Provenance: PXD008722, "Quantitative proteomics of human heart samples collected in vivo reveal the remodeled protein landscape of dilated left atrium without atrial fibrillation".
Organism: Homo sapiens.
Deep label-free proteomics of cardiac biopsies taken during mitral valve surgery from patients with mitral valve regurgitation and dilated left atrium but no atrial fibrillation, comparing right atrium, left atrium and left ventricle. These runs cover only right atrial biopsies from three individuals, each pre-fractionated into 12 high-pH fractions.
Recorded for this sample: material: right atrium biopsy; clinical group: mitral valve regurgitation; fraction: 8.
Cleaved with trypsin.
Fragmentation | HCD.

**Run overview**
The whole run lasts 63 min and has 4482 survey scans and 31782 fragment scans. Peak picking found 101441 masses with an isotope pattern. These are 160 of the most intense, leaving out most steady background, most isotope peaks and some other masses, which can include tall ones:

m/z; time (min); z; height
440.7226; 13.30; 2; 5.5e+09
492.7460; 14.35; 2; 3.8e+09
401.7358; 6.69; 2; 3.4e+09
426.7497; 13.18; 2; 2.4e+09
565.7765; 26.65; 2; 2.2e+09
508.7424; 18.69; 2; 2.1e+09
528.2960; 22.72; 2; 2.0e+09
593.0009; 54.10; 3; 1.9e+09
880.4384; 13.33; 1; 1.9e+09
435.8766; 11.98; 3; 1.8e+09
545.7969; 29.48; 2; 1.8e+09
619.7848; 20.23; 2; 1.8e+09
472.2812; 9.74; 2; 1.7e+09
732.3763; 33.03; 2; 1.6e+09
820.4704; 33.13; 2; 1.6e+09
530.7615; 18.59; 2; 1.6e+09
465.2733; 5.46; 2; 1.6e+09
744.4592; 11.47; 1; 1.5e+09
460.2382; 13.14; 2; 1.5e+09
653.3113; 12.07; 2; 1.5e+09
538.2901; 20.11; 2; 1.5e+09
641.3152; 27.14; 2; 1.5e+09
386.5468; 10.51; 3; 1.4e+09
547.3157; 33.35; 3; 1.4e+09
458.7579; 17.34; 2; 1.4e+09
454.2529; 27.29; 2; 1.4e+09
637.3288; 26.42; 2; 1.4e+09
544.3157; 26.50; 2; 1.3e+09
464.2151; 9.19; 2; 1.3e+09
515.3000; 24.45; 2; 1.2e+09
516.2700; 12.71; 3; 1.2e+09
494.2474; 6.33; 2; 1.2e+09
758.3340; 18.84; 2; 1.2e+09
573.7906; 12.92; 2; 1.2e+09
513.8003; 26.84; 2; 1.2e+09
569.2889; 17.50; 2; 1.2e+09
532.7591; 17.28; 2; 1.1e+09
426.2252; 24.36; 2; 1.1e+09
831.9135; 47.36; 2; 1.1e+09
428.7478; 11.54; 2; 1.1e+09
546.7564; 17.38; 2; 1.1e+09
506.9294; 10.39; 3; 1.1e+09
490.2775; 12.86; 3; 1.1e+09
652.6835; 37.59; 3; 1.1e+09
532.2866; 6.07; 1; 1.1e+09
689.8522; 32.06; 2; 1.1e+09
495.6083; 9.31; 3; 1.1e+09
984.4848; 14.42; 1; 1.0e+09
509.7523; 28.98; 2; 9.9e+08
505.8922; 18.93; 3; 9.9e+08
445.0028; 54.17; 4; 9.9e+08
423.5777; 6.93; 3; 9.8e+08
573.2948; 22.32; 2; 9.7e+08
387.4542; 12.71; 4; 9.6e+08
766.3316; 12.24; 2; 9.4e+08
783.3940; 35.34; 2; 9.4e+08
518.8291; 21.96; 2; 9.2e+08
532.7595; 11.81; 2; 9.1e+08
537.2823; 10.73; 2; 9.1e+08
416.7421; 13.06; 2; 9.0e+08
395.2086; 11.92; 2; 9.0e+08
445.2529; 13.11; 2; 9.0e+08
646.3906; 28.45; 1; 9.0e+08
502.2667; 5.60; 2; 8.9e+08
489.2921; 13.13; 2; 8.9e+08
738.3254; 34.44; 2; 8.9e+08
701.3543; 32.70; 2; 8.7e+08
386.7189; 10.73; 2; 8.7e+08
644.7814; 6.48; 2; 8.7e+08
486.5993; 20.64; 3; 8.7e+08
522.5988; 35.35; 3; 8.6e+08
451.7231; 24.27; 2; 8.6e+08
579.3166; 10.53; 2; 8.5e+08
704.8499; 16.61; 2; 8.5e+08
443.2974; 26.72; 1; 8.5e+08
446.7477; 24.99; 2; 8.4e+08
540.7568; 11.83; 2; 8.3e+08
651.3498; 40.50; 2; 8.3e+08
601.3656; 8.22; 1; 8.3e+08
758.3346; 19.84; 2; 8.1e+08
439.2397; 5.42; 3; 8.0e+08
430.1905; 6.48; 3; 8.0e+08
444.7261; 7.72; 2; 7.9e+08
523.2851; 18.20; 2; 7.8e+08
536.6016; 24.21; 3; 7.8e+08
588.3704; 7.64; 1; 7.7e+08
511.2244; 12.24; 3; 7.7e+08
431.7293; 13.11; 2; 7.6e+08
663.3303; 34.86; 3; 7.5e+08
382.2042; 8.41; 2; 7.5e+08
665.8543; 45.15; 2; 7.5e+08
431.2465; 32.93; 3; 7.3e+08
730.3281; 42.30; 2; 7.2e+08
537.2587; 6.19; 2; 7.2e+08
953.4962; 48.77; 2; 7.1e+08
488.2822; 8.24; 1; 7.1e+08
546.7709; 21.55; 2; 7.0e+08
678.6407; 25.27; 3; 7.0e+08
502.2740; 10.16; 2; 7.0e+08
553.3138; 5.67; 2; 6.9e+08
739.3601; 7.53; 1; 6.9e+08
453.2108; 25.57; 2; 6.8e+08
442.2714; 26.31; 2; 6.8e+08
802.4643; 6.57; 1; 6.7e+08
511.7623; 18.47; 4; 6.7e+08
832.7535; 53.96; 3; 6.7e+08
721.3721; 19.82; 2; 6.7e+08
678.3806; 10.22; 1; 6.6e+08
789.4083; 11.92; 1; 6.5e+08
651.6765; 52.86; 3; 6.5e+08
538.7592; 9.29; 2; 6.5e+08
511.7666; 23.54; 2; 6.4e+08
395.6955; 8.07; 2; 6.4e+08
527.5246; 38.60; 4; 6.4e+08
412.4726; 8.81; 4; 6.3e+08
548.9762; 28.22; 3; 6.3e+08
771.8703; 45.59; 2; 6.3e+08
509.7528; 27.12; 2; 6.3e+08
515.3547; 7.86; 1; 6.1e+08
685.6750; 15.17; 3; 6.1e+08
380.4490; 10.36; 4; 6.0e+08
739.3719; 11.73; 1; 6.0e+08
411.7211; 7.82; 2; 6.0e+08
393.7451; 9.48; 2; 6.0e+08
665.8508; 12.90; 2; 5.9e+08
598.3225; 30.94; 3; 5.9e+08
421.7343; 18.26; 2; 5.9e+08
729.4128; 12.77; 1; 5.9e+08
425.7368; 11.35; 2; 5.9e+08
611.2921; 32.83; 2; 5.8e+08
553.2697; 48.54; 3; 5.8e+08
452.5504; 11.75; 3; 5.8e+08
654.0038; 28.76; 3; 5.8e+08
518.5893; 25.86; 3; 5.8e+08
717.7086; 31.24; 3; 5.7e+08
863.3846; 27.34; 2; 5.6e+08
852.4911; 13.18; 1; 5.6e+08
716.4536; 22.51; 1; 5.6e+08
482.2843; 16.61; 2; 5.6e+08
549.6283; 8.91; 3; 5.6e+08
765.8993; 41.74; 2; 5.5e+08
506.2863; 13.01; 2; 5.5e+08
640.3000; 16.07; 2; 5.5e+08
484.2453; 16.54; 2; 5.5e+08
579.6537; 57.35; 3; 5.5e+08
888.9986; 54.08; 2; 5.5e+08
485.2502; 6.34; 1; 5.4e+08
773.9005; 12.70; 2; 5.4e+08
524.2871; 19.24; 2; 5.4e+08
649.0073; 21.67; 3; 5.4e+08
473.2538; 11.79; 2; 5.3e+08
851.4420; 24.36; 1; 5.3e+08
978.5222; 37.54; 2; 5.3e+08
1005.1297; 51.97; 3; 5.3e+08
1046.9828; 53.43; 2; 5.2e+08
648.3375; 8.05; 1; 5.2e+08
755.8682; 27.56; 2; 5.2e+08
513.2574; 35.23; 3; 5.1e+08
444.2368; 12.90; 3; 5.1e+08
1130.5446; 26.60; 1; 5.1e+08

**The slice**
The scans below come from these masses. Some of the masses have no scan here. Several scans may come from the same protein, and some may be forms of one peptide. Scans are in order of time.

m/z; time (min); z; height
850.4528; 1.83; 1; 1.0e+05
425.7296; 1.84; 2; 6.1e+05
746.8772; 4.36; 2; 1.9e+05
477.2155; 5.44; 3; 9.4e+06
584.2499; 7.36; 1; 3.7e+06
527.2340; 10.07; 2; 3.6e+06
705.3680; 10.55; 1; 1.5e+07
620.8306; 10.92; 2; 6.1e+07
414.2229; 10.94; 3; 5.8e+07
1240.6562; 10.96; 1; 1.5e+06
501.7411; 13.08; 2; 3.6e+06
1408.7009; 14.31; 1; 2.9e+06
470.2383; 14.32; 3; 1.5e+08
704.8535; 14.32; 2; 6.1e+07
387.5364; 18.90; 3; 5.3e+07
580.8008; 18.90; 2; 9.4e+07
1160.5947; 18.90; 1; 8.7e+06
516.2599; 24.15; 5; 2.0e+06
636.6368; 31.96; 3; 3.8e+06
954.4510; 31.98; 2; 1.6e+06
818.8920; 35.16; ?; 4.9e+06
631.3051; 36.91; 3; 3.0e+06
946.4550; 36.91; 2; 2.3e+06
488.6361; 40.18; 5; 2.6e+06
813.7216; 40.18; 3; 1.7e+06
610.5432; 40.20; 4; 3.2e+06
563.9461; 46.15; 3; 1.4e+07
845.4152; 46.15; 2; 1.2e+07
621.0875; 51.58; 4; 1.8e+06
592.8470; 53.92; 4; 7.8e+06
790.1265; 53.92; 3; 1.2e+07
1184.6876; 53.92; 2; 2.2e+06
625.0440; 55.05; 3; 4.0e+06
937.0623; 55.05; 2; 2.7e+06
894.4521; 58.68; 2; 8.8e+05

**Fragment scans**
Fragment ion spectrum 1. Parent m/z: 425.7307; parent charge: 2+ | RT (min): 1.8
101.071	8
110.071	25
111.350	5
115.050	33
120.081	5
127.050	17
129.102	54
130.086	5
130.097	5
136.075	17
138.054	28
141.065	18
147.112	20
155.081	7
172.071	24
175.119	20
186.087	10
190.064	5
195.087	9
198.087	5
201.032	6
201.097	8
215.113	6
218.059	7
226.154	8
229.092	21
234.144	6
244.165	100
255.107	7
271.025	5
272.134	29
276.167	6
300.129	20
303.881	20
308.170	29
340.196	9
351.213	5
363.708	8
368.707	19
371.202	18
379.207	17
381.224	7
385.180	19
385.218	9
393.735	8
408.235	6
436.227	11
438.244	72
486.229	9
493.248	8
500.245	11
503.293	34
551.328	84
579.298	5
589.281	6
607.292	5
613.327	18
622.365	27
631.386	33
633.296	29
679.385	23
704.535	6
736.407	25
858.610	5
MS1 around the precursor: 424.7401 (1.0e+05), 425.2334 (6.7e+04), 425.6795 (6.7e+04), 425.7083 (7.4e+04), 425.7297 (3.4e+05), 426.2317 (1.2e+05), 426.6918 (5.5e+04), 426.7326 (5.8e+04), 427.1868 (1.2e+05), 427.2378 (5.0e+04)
Labelled peaks:
m/z 147.112: y1
m/z 244.165: y2
m/z 381.224: y3
m/z 438.244: y4
m/z 551.328: y5
m/z 276.167: y5 2+
m/z 622.365: y6
m/z 679.385: y7
m/z 340.196: y7 2+
m/z 736.407: y8
m/z 368.707: y8 2+
m/z 115.050: b2
m/z 172.071: b3
m/z 229.092: b4
m/z 300.129: b5
m/z 607.292: b8
m/z 129.102: y1-H2O
m/z 130.086: y1-NH3
m/z 226.154: y2-H2O
m/z 589.281: b8-H2O
m/z 201.097: a4
m/z 272.134: a5
m/z 579.298: a8
m/z 186.087: int(GGA)
m/z 195.087: int(GH)
m/z 308.170: int(LGH)
m/z 379.207: int(ALGH)
m/z 110.071: imm H
Proposed peptide: GGGGALGHPK - almost certain
Protein: NADH dehydrogenase [ubiquinone] iron-sulfur protein 6, mitochondrial (NDUFS6, O75380)

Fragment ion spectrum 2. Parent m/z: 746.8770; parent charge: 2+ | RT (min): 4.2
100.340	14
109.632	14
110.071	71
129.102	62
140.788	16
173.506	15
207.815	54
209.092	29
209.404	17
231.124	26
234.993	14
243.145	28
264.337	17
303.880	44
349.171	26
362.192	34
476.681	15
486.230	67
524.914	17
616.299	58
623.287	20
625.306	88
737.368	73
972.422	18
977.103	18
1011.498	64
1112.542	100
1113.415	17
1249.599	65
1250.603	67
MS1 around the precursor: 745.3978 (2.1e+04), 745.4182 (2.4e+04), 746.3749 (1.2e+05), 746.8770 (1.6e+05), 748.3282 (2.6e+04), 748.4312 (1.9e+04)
Labelled peaks:
m/z 349.171: y3
m/z 486.230: y4
m/z 623.287: y5
m/z 1011.498: y8
m/z 1112.542: y9
m/z 1249.599: y10
m/z 625.306: y10 2+
m/z 243.145: b2
m/z 129.102: y1-H2O
m/z 616.299: y10-H2O 2+
m/z 362.192: b3-H2O
m/z 737.368: precursor-H2O 2+
m/z 110.071: imm H
m/z 1250.603: y10 isotope
Proposed peptide: NKHTFLQHHSDK selected as M+1 - almost certain
Protein: Platelet-derived growth factor receptor beta (PDGFRB, P09619)

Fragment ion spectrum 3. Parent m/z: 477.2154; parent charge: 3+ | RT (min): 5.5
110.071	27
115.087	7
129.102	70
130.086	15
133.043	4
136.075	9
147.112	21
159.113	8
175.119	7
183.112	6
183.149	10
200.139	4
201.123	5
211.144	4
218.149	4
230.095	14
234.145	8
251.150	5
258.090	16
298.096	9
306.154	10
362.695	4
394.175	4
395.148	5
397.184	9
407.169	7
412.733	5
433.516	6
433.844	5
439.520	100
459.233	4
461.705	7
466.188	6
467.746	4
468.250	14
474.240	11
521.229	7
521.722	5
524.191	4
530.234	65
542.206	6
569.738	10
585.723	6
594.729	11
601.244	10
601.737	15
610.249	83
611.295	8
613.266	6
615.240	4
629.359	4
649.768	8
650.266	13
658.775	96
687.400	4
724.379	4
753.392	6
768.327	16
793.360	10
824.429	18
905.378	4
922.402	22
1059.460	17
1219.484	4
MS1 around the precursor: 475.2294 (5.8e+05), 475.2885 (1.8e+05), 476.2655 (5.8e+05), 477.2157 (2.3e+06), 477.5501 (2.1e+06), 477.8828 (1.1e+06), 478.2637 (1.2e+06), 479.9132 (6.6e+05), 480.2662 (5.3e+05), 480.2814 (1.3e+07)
Labelled peaks:
m/z 147.112: y1
m/z 234.145: y2
m/z 394.175: y3
m/z 793.360: y6
m/z 397.184: y6 2+
m/z 922.402: y7
m/z 461.705: y7 2+
m/z 1059.460: y8
m/z 530.234: y8 2+
m/z 1219.484: y9
m/z 610.249: y9 2+
m/z 407.169: y9 3+
m/z 658.775: y10 2+
m/z 439.520: y10 3+
m/z 211.144: b2
m/z 129.102: y1-H2O
m/z 130.086: y1-NH3
m/z 905.378: y7-NH3
m/z 521.229: y8-H2O 2+
m/z 521.722: y8-NH3 2+
m/z 601.244: y9-H2O 2+
m/z 601.737: y9-NH3 2+
m/z 649.768: y10-H2O 2+
m/z 650.266: y10-NH3 2+
m/z 183.149: a2
m/z 230.095: int(PC[Carbamidomethyl]-CO)
m/z 258.090: int(PC[Carbamidomethyl])
m/z 298.096: int(C[Carbamidomethyl]H)
m/z 395.148: int(PC[Carbamidomethyl]H)
m/z 524.191: int(PC[Carbamidomethyl]HE)
m/z 110.071: imm H
m/z 133.043: imm C(cam)
Proposed peptide: LPC[Carbamidomethyl]HENREC[Carbamidomethyl]SK - almost certain
Protein: Isoform C of Fibulin-1 (FBLN1, P23142-4)

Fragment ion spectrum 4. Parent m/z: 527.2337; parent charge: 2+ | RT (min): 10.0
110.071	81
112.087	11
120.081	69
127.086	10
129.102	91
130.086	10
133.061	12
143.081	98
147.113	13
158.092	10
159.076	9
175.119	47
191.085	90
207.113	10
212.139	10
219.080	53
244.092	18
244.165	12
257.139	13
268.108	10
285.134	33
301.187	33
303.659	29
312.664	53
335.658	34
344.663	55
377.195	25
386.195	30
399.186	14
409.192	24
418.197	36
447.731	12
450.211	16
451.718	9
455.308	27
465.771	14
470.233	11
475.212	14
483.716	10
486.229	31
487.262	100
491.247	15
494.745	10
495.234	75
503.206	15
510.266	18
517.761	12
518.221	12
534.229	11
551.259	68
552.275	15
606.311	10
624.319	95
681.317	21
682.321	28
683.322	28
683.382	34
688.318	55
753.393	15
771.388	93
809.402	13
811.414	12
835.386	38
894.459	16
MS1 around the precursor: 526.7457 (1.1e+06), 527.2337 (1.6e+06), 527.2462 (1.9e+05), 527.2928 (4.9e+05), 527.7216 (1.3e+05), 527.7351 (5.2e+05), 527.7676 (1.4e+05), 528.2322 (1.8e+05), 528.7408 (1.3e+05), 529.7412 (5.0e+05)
Labelled peaks:
m/z 175.119: y1
m/z 450.211: y3
m/z 551.259: y4
m/z 688.318: y5
m/z 344.663: y5 2+
m/z 835.386: y6
m/z 418.197: y6 2+
m/z 483.716: y7 2+
m/z 219.080: b2
m/z 503.206: b4
m/z 158.092: y1-NH3
m/z 487.262: y4-CH4SO
m/z 534.229: y4-NH3
m/z 624.319: y5-CH4SO
m/z 312.664: y5-CH4SO 2+
m/z 335.658: y5-H2O 2+
m/z 771.388: y6-CH4SO
m/z 386.195: y6-CH4SO 2+
m/z 409.192: y6-H2O 2+
m/z 451.718: y7-CH4SO 2+
m/z 191.085: a2
m/z 475.212: a4
m/z 495.234: precursor-CH4SO 2+
m/z 110.071: imm H
m/z 112.087: imm R-NH3
m/z 120.081: imm F
Proposed peptide: SMFHTQM[Oxidation]R - almost certain
Protein: Histone-lysine N-methyltransferase SMYD1 (SMYD1, Q8NB12)

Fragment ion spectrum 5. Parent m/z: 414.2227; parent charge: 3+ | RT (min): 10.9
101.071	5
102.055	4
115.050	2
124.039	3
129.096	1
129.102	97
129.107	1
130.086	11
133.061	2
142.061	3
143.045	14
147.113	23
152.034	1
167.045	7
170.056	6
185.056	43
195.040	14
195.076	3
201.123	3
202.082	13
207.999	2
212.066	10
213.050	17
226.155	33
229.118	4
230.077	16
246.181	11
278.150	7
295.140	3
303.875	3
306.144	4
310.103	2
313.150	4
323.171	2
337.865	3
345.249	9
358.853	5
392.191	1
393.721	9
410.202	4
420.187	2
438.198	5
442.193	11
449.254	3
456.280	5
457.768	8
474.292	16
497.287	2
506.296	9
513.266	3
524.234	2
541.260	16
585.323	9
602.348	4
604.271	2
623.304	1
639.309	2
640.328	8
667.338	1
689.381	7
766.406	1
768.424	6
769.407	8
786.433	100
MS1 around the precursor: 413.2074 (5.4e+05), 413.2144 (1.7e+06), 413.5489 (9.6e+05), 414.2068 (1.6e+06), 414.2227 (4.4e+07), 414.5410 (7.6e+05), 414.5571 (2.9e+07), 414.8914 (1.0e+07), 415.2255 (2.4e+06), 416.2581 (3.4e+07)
Labelled peaks:
m/z 147.113: y1
m/z 246.181: y2
m/z 345.249: y3
m/z 474.292: y4
m/z 602.348: y5
m/z 689.381: y6
m/z 786.433: y7
m/z 393.721: y7 2+
m/z 457.768: y8 2+
m/z 506.296: y9 2+
m/z 337.865: y9 3+
m/z 230.077: b2
m/z 639.309: b6
m/z 129.102: y1-H2O
m/z 130.086: y1-NH3
m/z 456.280: y4-H2O
m/z 585.323: y5-NH3
m/z 768.424: y7-H2O
m/z 769.407: y7-NH3
m/z 449.254: y8-NH3 2+
m/z 497.287: y9-H2O 2+
m/z 212.066: b2-H2O
m/z 213.050: b2-NH3
m/z 310.103: b3-NH3
m/z 438.198: b4-NH3
m/z 202.082: a2
m/z 201.123: int(EV-CO)
m/z 226.155: int(PK)
m/z 229.118: int(EV)
m/z 295.140: int(PSQ-H2O)
m/z 313.150: int(PSQ)
m/z 442.193: int(PSQE)
m/z 541.260: int(PSQEV)
m/z 640.328: int(PSQEVV)
m/z 667.338: int(PKPSQE)
m/z 101.071: imm Q
m/z 102.055: imm E
Proposed peptide: DNPKPSQEVVK - almost certain
Protein: Histone-lysine N-methyltransferase SMYD1 (SMYD1, Q8NB12)

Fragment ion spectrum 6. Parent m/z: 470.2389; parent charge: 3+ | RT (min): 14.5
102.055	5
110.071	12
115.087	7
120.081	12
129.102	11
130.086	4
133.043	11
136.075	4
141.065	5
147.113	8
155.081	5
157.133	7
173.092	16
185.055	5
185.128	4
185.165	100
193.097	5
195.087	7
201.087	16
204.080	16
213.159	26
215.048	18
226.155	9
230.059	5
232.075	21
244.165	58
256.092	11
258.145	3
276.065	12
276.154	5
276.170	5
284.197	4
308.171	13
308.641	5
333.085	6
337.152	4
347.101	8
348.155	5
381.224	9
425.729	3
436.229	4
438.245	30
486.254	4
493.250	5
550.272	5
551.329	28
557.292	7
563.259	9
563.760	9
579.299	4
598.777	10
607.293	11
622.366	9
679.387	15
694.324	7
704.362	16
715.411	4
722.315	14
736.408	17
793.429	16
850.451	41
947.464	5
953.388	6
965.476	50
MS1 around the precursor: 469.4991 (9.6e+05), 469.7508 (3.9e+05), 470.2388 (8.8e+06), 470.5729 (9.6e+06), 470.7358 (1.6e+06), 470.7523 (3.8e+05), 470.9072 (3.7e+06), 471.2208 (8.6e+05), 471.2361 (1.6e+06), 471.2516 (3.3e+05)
Relative to scan 1, the neutral mass is about 558.25 Da heavier. The peaks in common include that scan's y2, y3, y4, y5, y5 2+, y6, y7 and y8.
Labelled peaks:
m/z 147.113: y1
m/z 244.165: y2
m/z 381.224: y3
m/z 438.245: y4
m/z 551.329: y5
m/z 276.170: y5 2+
m/z 622.366: y6
m/z 679.387: y7
m/z 736.408: y8
m/z 793.429: y9
m/z 850.451: y10
m/z 425.729: y10 2+
m/z 965.476: y11
m/z 563.259: y12 2+
m/z 598.777: y13 2+
m/z 213.159: b2
m/z 284.197: b3
m/z 129.102: y1-H2O
m/z 130.086: y1-NH3
m/z 226.155: y2-H2O
m/z 947.464: y11-H2O
m/z 185.165: a2
m/z 157.133: int(IA-CO)
m/z 185.128: int(IA)
m/z 195.087: int(GH)
m/z 204.080: int(AC[Carbamidomethyl]-CO)
m/z 232.075: int(AC[Carbamidomethyl])
m/z 276.065: int(C[Carbamidomethyl]D)
m/z 308.171: int(LGH)
m/z 333.085: int(C[Carbamidomethyl]DG)
m/z 347.101: int(AC[Carbamidomethyl]D)
m/z 110.071: imm H
m/z 133.043: imm C(cam)
m/z 563.760: y12 2+ isotope
Proposed peptide: VIAC[Carbamidomethyl]DGGGGALGHPK - almost certain
Protein: NADH dehydrogenase [ubiquinone] iron-sulfur protein 6, mitochondrial (NDUFS6, O75380)

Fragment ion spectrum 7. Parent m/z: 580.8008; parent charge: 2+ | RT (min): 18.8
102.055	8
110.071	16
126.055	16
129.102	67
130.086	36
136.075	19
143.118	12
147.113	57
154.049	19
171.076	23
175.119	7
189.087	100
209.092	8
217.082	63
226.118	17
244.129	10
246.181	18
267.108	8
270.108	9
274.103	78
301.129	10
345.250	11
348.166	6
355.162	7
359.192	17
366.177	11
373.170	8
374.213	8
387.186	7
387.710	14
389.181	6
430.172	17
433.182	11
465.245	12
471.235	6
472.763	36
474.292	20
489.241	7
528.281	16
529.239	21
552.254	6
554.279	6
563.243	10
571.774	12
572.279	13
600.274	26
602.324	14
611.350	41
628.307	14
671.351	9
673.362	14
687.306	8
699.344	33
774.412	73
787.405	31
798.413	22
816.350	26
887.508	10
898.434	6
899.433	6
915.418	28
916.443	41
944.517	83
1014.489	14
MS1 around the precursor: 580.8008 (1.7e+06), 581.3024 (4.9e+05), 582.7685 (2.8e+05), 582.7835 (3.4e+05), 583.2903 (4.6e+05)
Labelled peaks:
m/z 147.113: y1
m/z 246.181: y2
m/z 345.250: y3
m/z 474.292: y4
m/z 611.350: y5
m/z 774.412: y6
m/z 387.710: y6 2+
m/z 944.517: y8
m/z 472.763: y8 2+
m/z 217.082: b2
m/z 274.103: b3
m/z 387.186: b4
m/z 687.306: b6
m/z 816.350: b7
m/z 915.418: b8
m/z 1014.489: b9
m/z 129.102: y1-H2O
m/z 130.086: y1-NH3
m/z 528.281: y9-H2O 2+
m/z 189.087: a2
m/z 359.192: a4
m/z 267.108: int(HE)
m/z 301.129: int(YH)
m/z 348.166: int(HEV-H2O)
m/z 366.177: int(HEV)
m/z 430.172: int(YHE)
m/z 465.245: int(HEVV)
m/z 471.235: int(GLYH)
m/z 529.239: int(YHEV)
m/z 102.055: imm E
m/z 110.071: imm H
m/z 136.075: imm Y
Proposed peptide: SEGLYHEVVK - almost certain
Protein: Histone-lysine N-methyltransferase SMYD1 (SMYD1, Q8NB12)

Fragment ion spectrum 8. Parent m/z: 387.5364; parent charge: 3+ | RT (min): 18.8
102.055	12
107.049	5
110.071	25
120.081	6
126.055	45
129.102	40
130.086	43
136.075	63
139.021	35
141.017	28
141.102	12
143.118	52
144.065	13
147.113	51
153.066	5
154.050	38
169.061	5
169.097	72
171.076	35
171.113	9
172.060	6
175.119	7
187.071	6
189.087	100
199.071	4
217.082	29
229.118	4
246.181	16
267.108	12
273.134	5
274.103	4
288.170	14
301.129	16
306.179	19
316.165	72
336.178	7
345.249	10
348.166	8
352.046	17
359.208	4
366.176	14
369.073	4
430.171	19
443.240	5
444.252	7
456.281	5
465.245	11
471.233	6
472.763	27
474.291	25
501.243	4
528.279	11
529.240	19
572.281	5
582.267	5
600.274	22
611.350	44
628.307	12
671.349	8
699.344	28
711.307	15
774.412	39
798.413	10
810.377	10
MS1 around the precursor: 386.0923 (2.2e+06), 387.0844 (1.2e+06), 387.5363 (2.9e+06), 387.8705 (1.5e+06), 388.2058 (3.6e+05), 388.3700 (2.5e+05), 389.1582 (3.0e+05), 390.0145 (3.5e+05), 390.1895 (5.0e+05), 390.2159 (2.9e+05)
The same neutral mass as scan 7, at another charge and at about the same time. Recurring here: scan 7's b3, y1, y2, y3, y4, y5, y6 and y8 2+.
Labelled peaks:
m/z 147.113: y1
m/z 246.181: y2
m/z 345.249: y3
m/z 474.291: y4
m/z 611.350: y5
m/z 306.179: y5 2+
m/z 774.412: y6
m/z 444.252: y7 2+
m/z 472.763: y8 2+
m/z 217.082: b2
m/z 274.103: b3
m/z 129.102: y1-H2O
m/z 130.086: y1-NH3
m/z 456.281: y4-H2O
m/z 528.279: y9-H2O 2+
m/z 199.071: b2-H2O
m/z 189.087: a2
m/z 348.166: int(HEV-H2O)
m/z 366.176: int(HEV)
m/z 430.171: int(YHE)
m/z 465.245: int(HEVV)
m/z 471.233: int(GLYH)
m/z 529.240: int(YHEV)
m/z 102.055: imm E
m/z 110.071: imm H
m/z 136.075: imm Y
Proposed peptide: SEGLYHEVVK - almost certain
Protein: Histone-lysine N-methyltransferase SMYD1 (SMYD1, Q8NB12)

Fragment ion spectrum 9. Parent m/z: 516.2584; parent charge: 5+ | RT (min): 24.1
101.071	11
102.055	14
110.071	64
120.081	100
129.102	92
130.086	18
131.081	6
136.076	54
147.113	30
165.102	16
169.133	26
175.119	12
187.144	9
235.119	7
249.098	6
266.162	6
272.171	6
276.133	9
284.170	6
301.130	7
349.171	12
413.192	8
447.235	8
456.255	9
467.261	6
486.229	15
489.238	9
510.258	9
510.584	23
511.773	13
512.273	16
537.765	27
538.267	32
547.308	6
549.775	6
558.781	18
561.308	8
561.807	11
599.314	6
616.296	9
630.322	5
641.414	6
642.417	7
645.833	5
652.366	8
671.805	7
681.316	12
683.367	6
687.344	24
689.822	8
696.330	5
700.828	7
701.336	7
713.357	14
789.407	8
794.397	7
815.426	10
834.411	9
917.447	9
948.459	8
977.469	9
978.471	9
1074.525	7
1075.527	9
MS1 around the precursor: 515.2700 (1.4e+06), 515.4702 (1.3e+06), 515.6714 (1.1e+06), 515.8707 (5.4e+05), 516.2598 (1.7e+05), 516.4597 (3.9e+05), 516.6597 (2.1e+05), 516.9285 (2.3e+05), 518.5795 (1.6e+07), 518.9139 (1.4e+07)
Labelled peaks:
m/z 147.113: y1
m/z 284.170: y2
m/z 447.235: y3
m/z 683.367: y5
m/z 558.781: y9 2+
m/z 616.296: y10 2+
m/z 276.133: b2
m/z 413.192: b3
m/z 129.102: y1-H2O
m/z 130.086: y1-NH3
m/z 266.162: y2-H2O
m/z 794.397: y6-NH3
m/z 549.775: y9-H2O 2+
m/z 671.805: y11-H2O 2+
m/z 1074.525: y18-NH3 2+
m/z 101.071: imm Q
m/z 102.055: imm E
m/z 110.071: imm H
m/z 120.081: imm F
m/z 136.076: imm Y
Proposed peptide: FQHPSHELLKEN[Deamidated]GFTQHVYHK - highly likely
Protein: La-related protein 1 (LARP1, Q6PKG0)

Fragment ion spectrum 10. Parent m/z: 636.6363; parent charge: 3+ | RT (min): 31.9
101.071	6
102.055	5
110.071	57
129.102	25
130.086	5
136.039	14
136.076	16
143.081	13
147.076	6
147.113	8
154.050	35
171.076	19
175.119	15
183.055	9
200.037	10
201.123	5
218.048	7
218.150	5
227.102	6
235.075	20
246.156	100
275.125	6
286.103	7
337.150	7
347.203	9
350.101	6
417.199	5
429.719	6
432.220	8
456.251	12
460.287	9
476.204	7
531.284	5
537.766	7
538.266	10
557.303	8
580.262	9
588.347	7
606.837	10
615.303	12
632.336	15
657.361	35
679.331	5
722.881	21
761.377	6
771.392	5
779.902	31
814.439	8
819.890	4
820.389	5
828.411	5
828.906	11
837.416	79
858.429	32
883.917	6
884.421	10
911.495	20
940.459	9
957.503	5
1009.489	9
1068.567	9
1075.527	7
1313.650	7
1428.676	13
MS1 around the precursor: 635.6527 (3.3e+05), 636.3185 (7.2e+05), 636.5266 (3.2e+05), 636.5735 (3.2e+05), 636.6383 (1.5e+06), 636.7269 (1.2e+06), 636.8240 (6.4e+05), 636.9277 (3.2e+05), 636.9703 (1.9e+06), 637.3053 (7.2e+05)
Labelled peaks:
m/z 175.119: y1
m/z 246.156: y2
m/z 432.220: y4
m/z 531.284: y5
m/z 632.336: y6
m/z 761.377: y7
m/z 858.429: y8
m/z 429.719: y8 2+
m/z 957.503: y9
m/z 557.303: y10 2+
m/z 606.837: y11 2+
m/z 657.361: y12 2+
m/z 722.881: y13 2+
m/z 779.902: y14 2+
m/z 837.416: y15 2+
m/z 235.075: b2
m/z 350.101: b3
m/z 476.204: b8 2+
m/z 615.303: y6-NH3
m/z 771.392: y14-NH3 2+
m/z 828.411: y15-H2O 2+
m/z 828.906: y15-NH3 2+
m/z 171.076: b2-CH4SO
m/z 286.103: b3-CH4SO
m/z 201.123: int(TV)
m/z 227.102: int(PE)
m/z 102.055: imm E
Proposed peptide: SM[Oxidation]DNMTVRVPETVADAR - almost certain
Protein: Adrenodoxin, mitochondrial (FDX1, P10109)

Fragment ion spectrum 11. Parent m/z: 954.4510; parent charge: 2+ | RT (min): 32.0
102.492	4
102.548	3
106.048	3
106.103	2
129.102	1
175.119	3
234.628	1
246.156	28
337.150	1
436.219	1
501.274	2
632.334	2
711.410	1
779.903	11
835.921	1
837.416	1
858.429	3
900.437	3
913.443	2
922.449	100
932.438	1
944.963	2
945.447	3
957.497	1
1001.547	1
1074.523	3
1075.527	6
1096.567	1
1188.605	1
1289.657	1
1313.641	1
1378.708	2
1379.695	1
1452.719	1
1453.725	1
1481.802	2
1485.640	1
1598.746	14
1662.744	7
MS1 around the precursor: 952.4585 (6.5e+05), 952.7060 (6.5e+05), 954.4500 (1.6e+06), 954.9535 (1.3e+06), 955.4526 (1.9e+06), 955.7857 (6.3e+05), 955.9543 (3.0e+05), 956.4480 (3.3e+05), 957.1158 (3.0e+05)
The same neutral mass as scan 10, in a different charge state and at about the same time. Shared peaks include that scan's y1, y2, y6, y8, y9, y14 2+ and y15 2+.
Labelled peaks:
m/z 175.119: y1
m/z 246.156: y2
m/z 632.334: y6
m/z 858.429: y8
m/z 957.497: y9
m/z 779.903: y14 2+
m/z 837.416: y15 2+
m/z 1662.744: b15
m/z 1096.567: y10-NH3
m/z 1598.746: b15-CH4SO
m/z 922.449: precursor-CH4SO 2+
m/z 945.447: precursor-H2O 2+
Proposed peptide: SM[Oxidation]DNMTVRVPETVADAR - highly likely
Protein: Adrenodoxin, mitochondrial (FDX1, P10109)

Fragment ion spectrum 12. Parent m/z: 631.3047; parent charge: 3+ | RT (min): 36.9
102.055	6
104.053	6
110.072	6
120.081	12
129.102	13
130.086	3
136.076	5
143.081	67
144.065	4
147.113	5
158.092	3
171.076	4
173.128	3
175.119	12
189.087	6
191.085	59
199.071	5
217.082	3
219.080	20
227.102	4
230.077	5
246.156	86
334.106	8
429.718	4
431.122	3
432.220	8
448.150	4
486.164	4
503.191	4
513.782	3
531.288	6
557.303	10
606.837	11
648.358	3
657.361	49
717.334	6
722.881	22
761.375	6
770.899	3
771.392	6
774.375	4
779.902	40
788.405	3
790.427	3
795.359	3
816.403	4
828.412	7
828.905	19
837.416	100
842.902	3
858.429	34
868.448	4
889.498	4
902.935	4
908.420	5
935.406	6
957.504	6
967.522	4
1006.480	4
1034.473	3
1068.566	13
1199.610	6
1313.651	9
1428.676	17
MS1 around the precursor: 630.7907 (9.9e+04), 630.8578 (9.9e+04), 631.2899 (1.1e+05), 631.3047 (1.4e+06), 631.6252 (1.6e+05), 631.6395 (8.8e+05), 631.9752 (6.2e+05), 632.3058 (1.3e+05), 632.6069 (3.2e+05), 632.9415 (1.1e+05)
Compared with scan 10, the neutral mass is about 15.99 Da lighter. Shared peaks include scan 10's y8 2+, y9, y10 2+, y11 2+, y12 2+, y13 2+, y14 2+ and y15 2+. Shifted by that mass: scan 10's b2 to 219.080, b3 to 334.106.
Labelled peaks:
m/z 175.119: y1
m/z 246.156: y2
m/z 432.220: y4
m/z 531.288: y5
m/z 761.375: y7
m/z 858.429: y8
m/z 429.718: y8 2+
m/z 957.504: y9
m/z 557.303: y10 2+
m/z 606.837: y11 2+
m/z 657.361: y12 2+
m/z 722.881: y13 2+
m/z 779.902: y14 2+
m/z 837.416: y15 2+
m/z 902.935: y16 2+
m/z 219.080: b2
m/z 334.106: b3
m/z 448.150: b4
m/z 935.406: b8
m/z 1034.473: b9
m/z 158.092: y1-NH3
m/z 648.358: y12-H2O 2+
m/z 770.899: y14-H2O 2+
m/z 771.392: y14-NH3 2+
m/z 828.412: y15-H2O 2+
m/z 828.905: y15-NH3 2+
m/z 431.122: b4-NH3
m/z 191.085: a2
m/z 1006.480: a9
m/z 227.102: int(PE)
m/z 230.077: int(DN)
m/z 102.055: imm E
m/z 104.053: imm M
Proposed peptide: SMDNMTVRVPETVADAR - almost certain
Protein: Adrenodoxin, mitochondrial (FDX1, P10109)

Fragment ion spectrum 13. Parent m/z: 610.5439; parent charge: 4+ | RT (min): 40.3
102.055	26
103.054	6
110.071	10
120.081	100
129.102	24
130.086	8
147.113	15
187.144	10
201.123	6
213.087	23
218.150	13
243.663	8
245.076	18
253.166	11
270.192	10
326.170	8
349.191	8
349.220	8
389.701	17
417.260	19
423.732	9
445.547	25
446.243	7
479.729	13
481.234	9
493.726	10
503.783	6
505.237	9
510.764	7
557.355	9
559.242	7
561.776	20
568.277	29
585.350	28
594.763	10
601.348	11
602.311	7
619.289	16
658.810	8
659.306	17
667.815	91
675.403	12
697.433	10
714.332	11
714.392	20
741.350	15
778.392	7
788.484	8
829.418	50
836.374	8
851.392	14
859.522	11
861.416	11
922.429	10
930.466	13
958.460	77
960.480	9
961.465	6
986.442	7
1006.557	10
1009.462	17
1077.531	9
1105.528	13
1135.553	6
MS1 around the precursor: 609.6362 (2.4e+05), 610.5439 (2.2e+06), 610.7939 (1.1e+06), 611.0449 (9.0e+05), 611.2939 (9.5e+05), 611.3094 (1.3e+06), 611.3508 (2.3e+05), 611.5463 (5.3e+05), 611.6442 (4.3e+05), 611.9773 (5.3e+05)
Labelled peaks:
m/z 147.113: y1
m/z 218.150: y2
m/z 349.191: y3
m/z 714.332: y6
m/z 851.392: y7
m/z 922.429: y8
m/z 1009.462: y9
m/z 505.237: y9 2+
m/z 561.776: y10 2+
m/z 619.289: y11 2+
m/z 667.815: y12 2+
m/z 445.547: y12 3+
m/z 741.350: y13 2+
m/z 270.192: b2
m/z 417.260: b3
m/z 585.350: b5
m/z 714.392: b6
m/z 829.418: b7
m/z 958.460: b8
m/z 479.729: b8 2+
m/z 1105.528: b9
m/z 659.306: b11 2+
m/z 129.102: y1-H2O
m/z 130.086: y1-NH3
m/z 201.123: y2-NH3
m/z 658.810: y12-H2O 2+
m/z 253.166: b2-NH3
m/z 557.355: a5
m/z 930.466: a8
m/z 1077.531: a9
m/z 213.087: int(PD)
m/z 245.076: int(ED)
m/z 326.170: int(PDL)
m/z 102.055: imm E
m/z 110.071: imm H
m/z 120.081: imm F
Proposed peptide: LRFPAEDEFPDLSAHNNHMAK - almost certain
Protein: Creatine kinase B-type (CKB, P12277)

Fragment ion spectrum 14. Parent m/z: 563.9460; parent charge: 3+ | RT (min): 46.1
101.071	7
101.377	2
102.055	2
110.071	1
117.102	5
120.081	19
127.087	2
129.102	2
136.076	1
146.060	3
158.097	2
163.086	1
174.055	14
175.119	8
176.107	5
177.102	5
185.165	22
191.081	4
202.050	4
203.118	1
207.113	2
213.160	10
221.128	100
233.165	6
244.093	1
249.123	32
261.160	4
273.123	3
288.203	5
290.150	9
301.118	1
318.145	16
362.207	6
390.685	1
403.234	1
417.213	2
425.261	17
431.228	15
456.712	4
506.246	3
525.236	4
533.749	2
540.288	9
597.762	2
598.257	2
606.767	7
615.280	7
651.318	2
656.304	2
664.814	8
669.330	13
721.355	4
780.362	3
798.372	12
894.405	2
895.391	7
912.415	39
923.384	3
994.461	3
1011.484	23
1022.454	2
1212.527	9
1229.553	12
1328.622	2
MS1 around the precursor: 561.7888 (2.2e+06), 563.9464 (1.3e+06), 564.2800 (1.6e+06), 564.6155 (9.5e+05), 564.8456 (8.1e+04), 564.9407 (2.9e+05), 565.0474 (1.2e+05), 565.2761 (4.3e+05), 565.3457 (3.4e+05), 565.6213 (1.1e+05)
Labelled peaks:
m/z 175.119: y1
m/z 288.203: y2
m/z 425.261: y3
m/z 540.288: y4
m/z 669.330: y5
m/z 798.372: y6
m/z 912.415: y7
m/z 456.712: y7 2+
m/z 1011.484: y8
m/z 506.246: y8 2+
m/z 1229.553: y9
m/z 615.280: y9 2+
m/z 1328.622: y10
m/z 664.814: y10 2+
m/z 721.355: y11 2+
m/z 249.123: b2
m/z 362.207: b3
m/z 651.318: y5-H2O
m/z 780.362: y6-H2O
m/z 390.685: y6-H2O 2+
m/z 894.405: y7-H2O
m/z 895.391: y7-NH3
m/z 994.461: y8-NH3
m/z 1212.527: y9-NH3
m/z 606.767: y9-NH3 2+
m/z 656.304: y10-NH3 2+
m/z 221.128: a2
m/z 185.165: int(LV-CO)
m/z 213.160: int(LV)
m/z 233.165: int(FL-CO)
m/z 244.093: int(NE)
m/z 261.160: int(FL)
m/z 290.150: int(VW[Dioxidation]-CO)
m/z 318.145: int(VW[Dioxidation])
m/z 417.213: int(VW[Dioxidation]V)
m/z 431.228: int(LVW[Dioxidation])
m/z 102.055: imm E
m/z 110.071: imm H
m/z 120.081: imm F
Proposed peptide: TFLVW[Dioxidation]VNEEDHLR - highly likely
Protein: Creatine kinase B-type (CKB, P12277)

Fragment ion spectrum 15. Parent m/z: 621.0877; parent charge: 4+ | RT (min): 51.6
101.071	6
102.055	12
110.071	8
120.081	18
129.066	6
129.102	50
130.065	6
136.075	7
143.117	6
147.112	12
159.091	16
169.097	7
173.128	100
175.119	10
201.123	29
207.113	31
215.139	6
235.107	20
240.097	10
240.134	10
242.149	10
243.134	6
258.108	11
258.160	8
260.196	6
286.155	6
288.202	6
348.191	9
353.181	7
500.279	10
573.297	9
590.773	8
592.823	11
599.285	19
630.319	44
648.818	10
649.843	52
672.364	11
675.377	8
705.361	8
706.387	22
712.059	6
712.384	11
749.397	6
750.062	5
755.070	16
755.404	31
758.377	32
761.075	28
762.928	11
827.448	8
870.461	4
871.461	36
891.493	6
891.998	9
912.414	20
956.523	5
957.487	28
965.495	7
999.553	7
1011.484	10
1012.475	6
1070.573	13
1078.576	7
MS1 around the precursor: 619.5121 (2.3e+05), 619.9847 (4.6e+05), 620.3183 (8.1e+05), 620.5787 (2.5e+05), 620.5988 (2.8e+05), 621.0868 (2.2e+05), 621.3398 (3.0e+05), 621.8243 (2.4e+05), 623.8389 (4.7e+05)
Labelled peaks:
m/z 175.119: y1
m/z 573.297: y5
m/z 630.319: y6
m/z 758.377: y7
m/z 871.461: y8
m/z 999.553: y9
m/z 500.279: y9 2+
m/z 592.823: y11 2+
m/z 649.843: y12 2+
m/z 706.387: y13 2+
m/z 762.928: y14 2+
m/z 827.448: y15 2+
m/z 891.493: y16 2+
m/z 675.377: y18 3+
m/z 761.075: y20 3+
m/z 201.123: b2
m/z 957.487: b8
m/z 1070.573: b9
m/z 712.384: b19 3+
m/z 173.128: a2
m/z 215.139: int(IE-CO)
m/z 240.097: int(EQ-H2O)
m/z 242.149: int(QL)
m/z 243.134: int(IE)
m/z 258.108: int(EQ)
m/z 101.071: imm Q
m/z 102.055: imm E
m/z 891.998: y16 2+ isotope
Proposed peptide: SIEQLEKELLNGQKLQGPETAR - almost certain
Protein: Glycerol-3-phosphate dehydrogenase [NAD(+)], cytoplasmic (GPD1, P21695)

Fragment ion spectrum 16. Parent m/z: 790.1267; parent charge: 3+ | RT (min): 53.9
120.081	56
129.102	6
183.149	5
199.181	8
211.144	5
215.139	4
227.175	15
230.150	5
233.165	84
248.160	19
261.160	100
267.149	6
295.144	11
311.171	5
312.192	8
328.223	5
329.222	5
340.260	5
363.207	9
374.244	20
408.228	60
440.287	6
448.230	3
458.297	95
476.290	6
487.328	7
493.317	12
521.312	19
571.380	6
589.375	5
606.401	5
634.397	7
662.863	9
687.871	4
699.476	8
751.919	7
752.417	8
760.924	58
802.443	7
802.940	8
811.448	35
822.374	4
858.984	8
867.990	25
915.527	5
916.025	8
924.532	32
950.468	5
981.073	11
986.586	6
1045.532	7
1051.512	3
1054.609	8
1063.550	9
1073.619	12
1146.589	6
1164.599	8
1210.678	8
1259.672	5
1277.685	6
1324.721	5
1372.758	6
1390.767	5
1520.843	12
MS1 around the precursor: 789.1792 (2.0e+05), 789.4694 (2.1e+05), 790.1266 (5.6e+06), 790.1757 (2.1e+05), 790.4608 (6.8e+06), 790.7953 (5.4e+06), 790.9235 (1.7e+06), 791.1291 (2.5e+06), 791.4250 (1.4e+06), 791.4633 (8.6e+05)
Labelled peaks:
m/z 248.160: y2
m/z 458.297: y4
m/z 571.380: y5
m/z 699.476: y6
m/z 986.586: y9
m/z 1073.619: y10
m/z 1210.678: y11
m/z 1324.721: y12
m/z 662.863: y12 2+
m/z 1520.843: y14
m/z 760.924: y14 2+
m/z 811.448: y15 2+
m/z 867.990: y16 2+
m/z 924.532: y17 2+
m/z 981.073: y18 2+
m/z 1054.609: y19 2+
m/z 261.160: b2
m/z 408.228: b3
m/z 521.312: b4
m/z 634.397: b5
m/z 129.102: y1-H2O
m/z 230.150: y2-H2O
m/z 440.287: y4-H2O
m/z 751.919: y14-H2O 2+
m/z 752.417: y14-NH3 2+
m/z 802.443: y15-H2O 2+
m/z 802.940: y15-NH3 2+
m/z 858.984: y16-H2O 2+
m/z 915.527: y17-H2O 2+
m/z 916.025: y17-NH3 2+
m/z 233.165: a2
m/z 493.317: a4
m/z 606.401: a5
m/z 183.149: int(IP-CO)
m/z 199.181: int(IL-CO)
m/z 211.144: int(IP)
m/z 215.139: int(LT)
m/z 227.175: int(IL)
m/z 267.149: int(FF-CO)
m/z 295.144: int(FF)
m/z 311.171: int(PVN)
m/z 312.192: int(LTP)
m/z 328.223: int(LLT)
m/z 340.260: int(ILL)
m/z 374.244: int(FIL)
m/z 448.230: int(PVNH)
m/z 487.328: int(FILL)
m/z 120.081: imm F
Proposed peptide: LFFILLTPVNHSTADKIPLTK - almost certain
Protein: Intermembrane lipid transfer protein VPS13A (VPS13A, Q96RL7)

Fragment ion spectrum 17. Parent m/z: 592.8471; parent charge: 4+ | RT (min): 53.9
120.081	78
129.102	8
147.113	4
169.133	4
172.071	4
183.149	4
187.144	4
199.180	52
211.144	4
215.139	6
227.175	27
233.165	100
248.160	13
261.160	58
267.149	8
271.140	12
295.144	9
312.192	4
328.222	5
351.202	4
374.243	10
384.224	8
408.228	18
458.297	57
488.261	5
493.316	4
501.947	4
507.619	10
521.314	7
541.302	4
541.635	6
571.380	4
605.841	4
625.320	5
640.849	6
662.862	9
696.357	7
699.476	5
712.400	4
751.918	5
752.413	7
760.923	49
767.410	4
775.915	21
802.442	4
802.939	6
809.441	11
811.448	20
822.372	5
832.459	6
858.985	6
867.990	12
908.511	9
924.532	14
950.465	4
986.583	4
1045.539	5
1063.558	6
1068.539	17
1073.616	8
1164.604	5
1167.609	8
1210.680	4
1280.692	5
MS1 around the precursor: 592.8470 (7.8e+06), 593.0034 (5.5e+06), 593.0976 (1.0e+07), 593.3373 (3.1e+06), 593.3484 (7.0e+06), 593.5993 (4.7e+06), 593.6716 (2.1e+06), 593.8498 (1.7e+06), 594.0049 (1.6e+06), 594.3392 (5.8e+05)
The same neutral mass as scan 16, at another charge and at about the same time. Shared peaks include scan 16's y9, y10, y11, y12 2+, y14 2+, y15 2+, y16 2+ and y17 2+.
Labelled peaks:
m/z 147.113: y1
m/z 248.160: y2
m/z 458.297: y4
m/z 571.380: y5
m/z 699.476: y6
m/z 986.583: y9
m/z 1073.616: y10
m/z 1210.680: y11
m/z 605.841: y11 2+
m/z 662.862: y12 2+
m/z 712.400: y13 2+
m/z 760.923: y14 2+
m/z 507.619: y14 3+
m/z 811.448: y15 2+
m/z 541.302: y15 3+
m/z 867.990: y16 2+
m/z 924.532: y17 2+
m/z 261.160: b2
m/z 408.228: b3
m/z 521.314: b4
m/z 129.102: y1-H2O
m/z 751.918: y14-H2O 2+
m/z 752.413: y14-NH3 2+
m/z 802.442: y15-H2O 2+
m/z 802.939: y15-NH3 2+
m/z 858.985: y16-H2O 2+
m/z 233.165: a2
m/z 493.316: a4
m/z 183.149: int(IP-CO)
m/z 187.144: int(LT-CO)
m/z 211.144: int(IP)
m/z 215.139: int(LT)
m/z 267.149: int(FF-CO)
m/z 295.144: int(FF)
m/z 312.192: int(LTP)
m/z 328.222: int(LLT)
m/z 374.243: int(FIL)
m/z 120.081: imm F
m/z 541.635: y15 3+ isotope
Proposed peptide: LFFILLTPVNHSTADKIPLTK - almost certain
Protein: Intermembrane lipid transfer protein VPS13A (VPS13A, Q96RL7)
Probably co-isolated: LLGNVLVC[Carbamidomethyl]VLAHHFGK, 3+, precursor 593.00. Ions: b2 227.175, y3 351.202, y4 488.261, y5 625.320, y6 696.357, y7 809.441, y8 908.511, y9 1068.539, y10 1167.609, y11 1280.692

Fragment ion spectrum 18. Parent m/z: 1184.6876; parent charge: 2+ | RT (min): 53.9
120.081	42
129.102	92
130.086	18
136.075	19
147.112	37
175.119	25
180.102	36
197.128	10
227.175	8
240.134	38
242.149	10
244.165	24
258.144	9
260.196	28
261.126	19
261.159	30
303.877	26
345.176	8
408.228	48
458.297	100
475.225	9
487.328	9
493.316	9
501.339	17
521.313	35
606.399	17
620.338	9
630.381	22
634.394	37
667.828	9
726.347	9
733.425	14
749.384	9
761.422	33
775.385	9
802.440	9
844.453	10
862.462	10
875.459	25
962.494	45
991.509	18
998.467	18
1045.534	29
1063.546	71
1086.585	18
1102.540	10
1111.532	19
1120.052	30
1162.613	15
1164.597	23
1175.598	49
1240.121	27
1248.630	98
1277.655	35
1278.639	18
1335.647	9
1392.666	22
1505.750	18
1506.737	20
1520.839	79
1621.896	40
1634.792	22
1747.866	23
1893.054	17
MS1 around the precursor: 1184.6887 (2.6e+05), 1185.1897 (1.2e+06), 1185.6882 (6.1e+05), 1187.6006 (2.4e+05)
The same neutral mass as scan 17, in a different charge state and at about the same time. The peaks in common include that scan's b2, b3, b4, y1 and y4.
Labelled peaks:
m/z 147.112: y1
m/z 458.297: y4
m/z 1520.839: y14
m/z 1621.896: y15
m/z 261.159: b2
m/z 408.228: b3
m/z 521.313: b4
m/z 634.394: b5
m/z 129.102: y1-H2O
m/z 130.086: y1-NH3
m/z 802.440: y15-H2O 2+
m/z 1893.054: b17-H2O
m/z 493.316: a4
m/z 606.399: a5
m/z 487.328: int(FILL)
m/z 120.081: imm F
Proposed peptide: LFFILLTPVNHSTADKIPLTK - highly likely
Protein: Intermembrane lipid transfer protein VPS13A (VPS13A, Q96RL7)

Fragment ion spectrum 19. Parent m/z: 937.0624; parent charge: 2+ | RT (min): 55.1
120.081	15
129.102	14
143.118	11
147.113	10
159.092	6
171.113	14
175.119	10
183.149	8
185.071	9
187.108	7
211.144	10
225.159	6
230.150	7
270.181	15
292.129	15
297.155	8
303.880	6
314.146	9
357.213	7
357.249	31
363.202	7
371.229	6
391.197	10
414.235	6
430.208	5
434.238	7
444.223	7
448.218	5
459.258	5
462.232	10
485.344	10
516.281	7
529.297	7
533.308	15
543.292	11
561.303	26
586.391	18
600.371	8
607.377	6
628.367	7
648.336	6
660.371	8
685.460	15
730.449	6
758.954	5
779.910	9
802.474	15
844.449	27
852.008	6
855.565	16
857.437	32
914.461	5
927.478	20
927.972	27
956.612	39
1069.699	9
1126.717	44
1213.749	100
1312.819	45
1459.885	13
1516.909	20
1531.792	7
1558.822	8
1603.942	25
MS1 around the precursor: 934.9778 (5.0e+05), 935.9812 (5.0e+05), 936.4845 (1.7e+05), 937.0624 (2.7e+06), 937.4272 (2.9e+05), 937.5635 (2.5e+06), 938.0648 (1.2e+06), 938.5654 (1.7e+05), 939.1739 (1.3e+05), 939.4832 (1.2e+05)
Labelled peaks:
m/z 147.113: y1
m/z 357.249: y3
m/z 485.344: y4
m/z 586.391: y5
m/z 685.460: y6
m/z 855.565: y8
m/z 956.612: y9
m/z 1069.699: y10
m/z 1126.717: y11
m/z 1213.749: y12
m/z 607.377: y12 2+
m/z 1312.819: y13
m/z 1459.885: y14
m/z 730.449: y14 2+
m/z 1516.909: y15
m/z 1603.942: y16
m/z 802.474: y16 2+
m/z 852.008: y17 2+
m/z 171.113: b2
m/z 270.181: b3
m/z 357.213: b4
m/z 414.235: b5
m/z 561.303: b6
m/z 660.371: b7
m/z 129.102: y1-H2O
m/z 543.292: b6-H2O
m/z 143.118: a2
m/z 533.308: a6
m/z 183.149: int(PI-CO)
m/z 187.108: int(VS)
m/z 211.144: int(PI)
m/z 230.150: int(TK)
m/z 292.129: int(SGF)
m/z 371.229: int(TGIV)
m/z 391.197: int(VSGF)
m/z 120.081: imm F
Proposed peptide: GLVSGFVSGITGIVTKPIK - almost certain
Protein: Intermembrane lipid transfer protein VPS13A (VPS13A, Q96RL7)

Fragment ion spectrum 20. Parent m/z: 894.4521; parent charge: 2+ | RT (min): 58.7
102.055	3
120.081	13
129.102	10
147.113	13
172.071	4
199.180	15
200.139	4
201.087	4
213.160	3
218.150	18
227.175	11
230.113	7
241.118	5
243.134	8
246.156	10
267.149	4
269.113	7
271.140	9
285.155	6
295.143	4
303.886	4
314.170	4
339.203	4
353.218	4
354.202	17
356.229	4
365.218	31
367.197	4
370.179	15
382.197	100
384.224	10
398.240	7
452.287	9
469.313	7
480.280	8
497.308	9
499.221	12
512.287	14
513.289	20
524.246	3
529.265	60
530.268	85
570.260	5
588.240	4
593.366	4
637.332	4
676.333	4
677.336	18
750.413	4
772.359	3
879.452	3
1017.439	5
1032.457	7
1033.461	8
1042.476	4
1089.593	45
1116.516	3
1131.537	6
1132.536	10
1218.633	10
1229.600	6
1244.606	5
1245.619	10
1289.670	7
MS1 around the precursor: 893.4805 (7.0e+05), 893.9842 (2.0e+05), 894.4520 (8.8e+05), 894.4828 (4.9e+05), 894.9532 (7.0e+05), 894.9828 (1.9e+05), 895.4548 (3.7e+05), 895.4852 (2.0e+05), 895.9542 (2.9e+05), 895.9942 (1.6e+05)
Labelled peaks:
m/z 246.156: y2
m/z 524.246: y4
m/z 637.332: y5
m/z 750.413: y6
m/z 879.452: y7
m/z 1089.593: y9
m/z 1218.633: y10
m/z 1289.670: y11
m/z 370.179: b3
m/z 499.221: b4
m/z 570.260: b5
m/z 102.055: imm E
Proposed peptide: C[Pyro-carbamidomethyl]IIEAEPLEIIYDAR - more likely than not
Protein: Intermembrane lipid transfer protein VPS13A (VPS13A, Q96RL7), if the peptide is right

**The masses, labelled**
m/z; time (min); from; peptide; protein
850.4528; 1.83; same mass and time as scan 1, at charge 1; GGGGALGHPK; NDUFS6
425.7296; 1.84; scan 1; GGGGALGHPK; NDUFS6
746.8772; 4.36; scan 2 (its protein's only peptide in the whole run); NKHTFLQHHSDK selected as M+1; PDGFRB (rests on one peptide)
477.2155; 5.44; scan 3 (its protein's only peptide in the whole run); LPC[Carbamidomethyl]HENREC[Carbamidomethyl]SK; FBLN1 (rests on one peptide)
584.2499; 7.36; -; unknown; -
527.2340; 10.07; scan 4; SMFHTQM[Oxidation]R; SMYD1
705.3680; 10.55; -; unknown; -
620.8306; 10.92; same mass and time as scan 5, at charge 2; DNPKPSQEVVK; SMYD1
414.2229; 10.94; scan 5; DNPKPSQEVVK; SMYD1
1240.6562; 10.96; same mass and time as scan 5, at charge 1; DNPKPSQEVVK; SMYD1
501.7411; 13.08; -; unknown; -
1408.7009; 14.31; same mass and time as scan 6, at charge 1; VIAC[Carbamidomethyl]DGGGGALGHPK; NDUFS6
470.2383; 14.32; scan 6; VIAC[Carbamidomethyl]DGGGGALGHPK; NDUFS6
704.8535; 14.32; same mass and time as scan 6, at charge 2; VIAC[Carbamidomethyl]DGGGGALGHPK; NDUFS6
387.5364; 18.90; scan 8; SEGLYHEVVK; SMYD1
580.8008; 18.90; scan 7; SEGLYHEVVK; SMYD1
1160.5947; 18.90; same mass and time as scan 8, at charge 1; SEGLYHEVVK; SMYD1
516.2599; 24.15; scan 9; FQHPSHELLKEN[Deamidated]GFTQHVYHK; LARP1
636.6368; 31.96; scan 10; SM[Oxidation]DNMTVRVPETVADAR; FDX1
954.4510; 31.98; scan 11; SM[Oxidation]DNMTVRVPETVADAR; FDX1
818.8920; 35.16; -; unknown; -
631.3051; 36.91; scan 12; SMDNMTVRVPETVADAR; FDX1
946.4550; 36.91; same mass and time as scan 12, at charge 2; SMDNMTVRVPETVADAR; FDX1
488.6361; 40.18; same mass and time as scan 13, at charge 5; LRFPAEDEFPDLSAHNNHMAK; CKB
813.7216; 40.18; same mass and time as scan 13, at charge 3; LRFPAEDEFPDLSAHNNHMAK; CKB
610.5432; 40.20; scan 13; LRFPAEDEFPDLSAHNNHMAK; CKB
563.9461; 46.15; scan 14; TFLVW[Dioxidation]VNEEDHLR; CKB
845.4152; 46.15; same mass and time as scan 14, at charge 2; TFLVW[Dioxidation]VNEEDHLR; CKB
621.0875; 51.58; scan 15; SIEQLEKELLNGQKLQGPETAR; GPD1
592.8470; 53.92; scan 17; LFFILLTPVNHSTADKIPLTK; VPS13A
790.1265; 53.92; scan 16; LFFILLTPVNHSTADKIPLTK; VPS13A
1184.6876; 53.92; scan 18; LFFILLTPVNHSTADKIPLTK; VPS13A
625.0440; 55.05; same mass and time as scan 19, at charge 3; GLVSGFVSGITGIVTKPIK; VPS13A
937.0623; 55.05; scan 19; GLVSGFVSGITGIVTKPIK; VPS13A
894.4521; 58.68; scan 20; C[Pyro-carbamidomethyl]IIEAEPLEIIYDAR (uncertain); VPS13A, if the peptide is right

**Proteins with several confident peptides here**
- Scans 1 and 6: 2 peptides of NADH dehydrogenase [ubiquinone] iron-sulfur protein 6, mitochondrial (NDUFS6, O75380). These scans cover residues 84-98 of its 124 residues.
- Scans 4, 5, 7 and 8: 3 peptides of Histone-lysine N-methyltransferase SMYD1 (SMYD1, Q8NB12). These scans cover residues 226-233, 293-303 and 321-330 of its 490 residues.
- Scans 13 and 14: 2 peptides of Creatine kinase B-type (CKB, P12277). These scans cover residues 12-32 and 224-236 of its 381 residues.
- Scans 16, 17, 18 and 19: 2 peptides of Intermembrane lipid transfer protein VPS13A (VPS13A, Q96RL7). These scans cover residues 1938-1958 and 2966-2984 of its 3174 residues. Scan 20 may belong here too.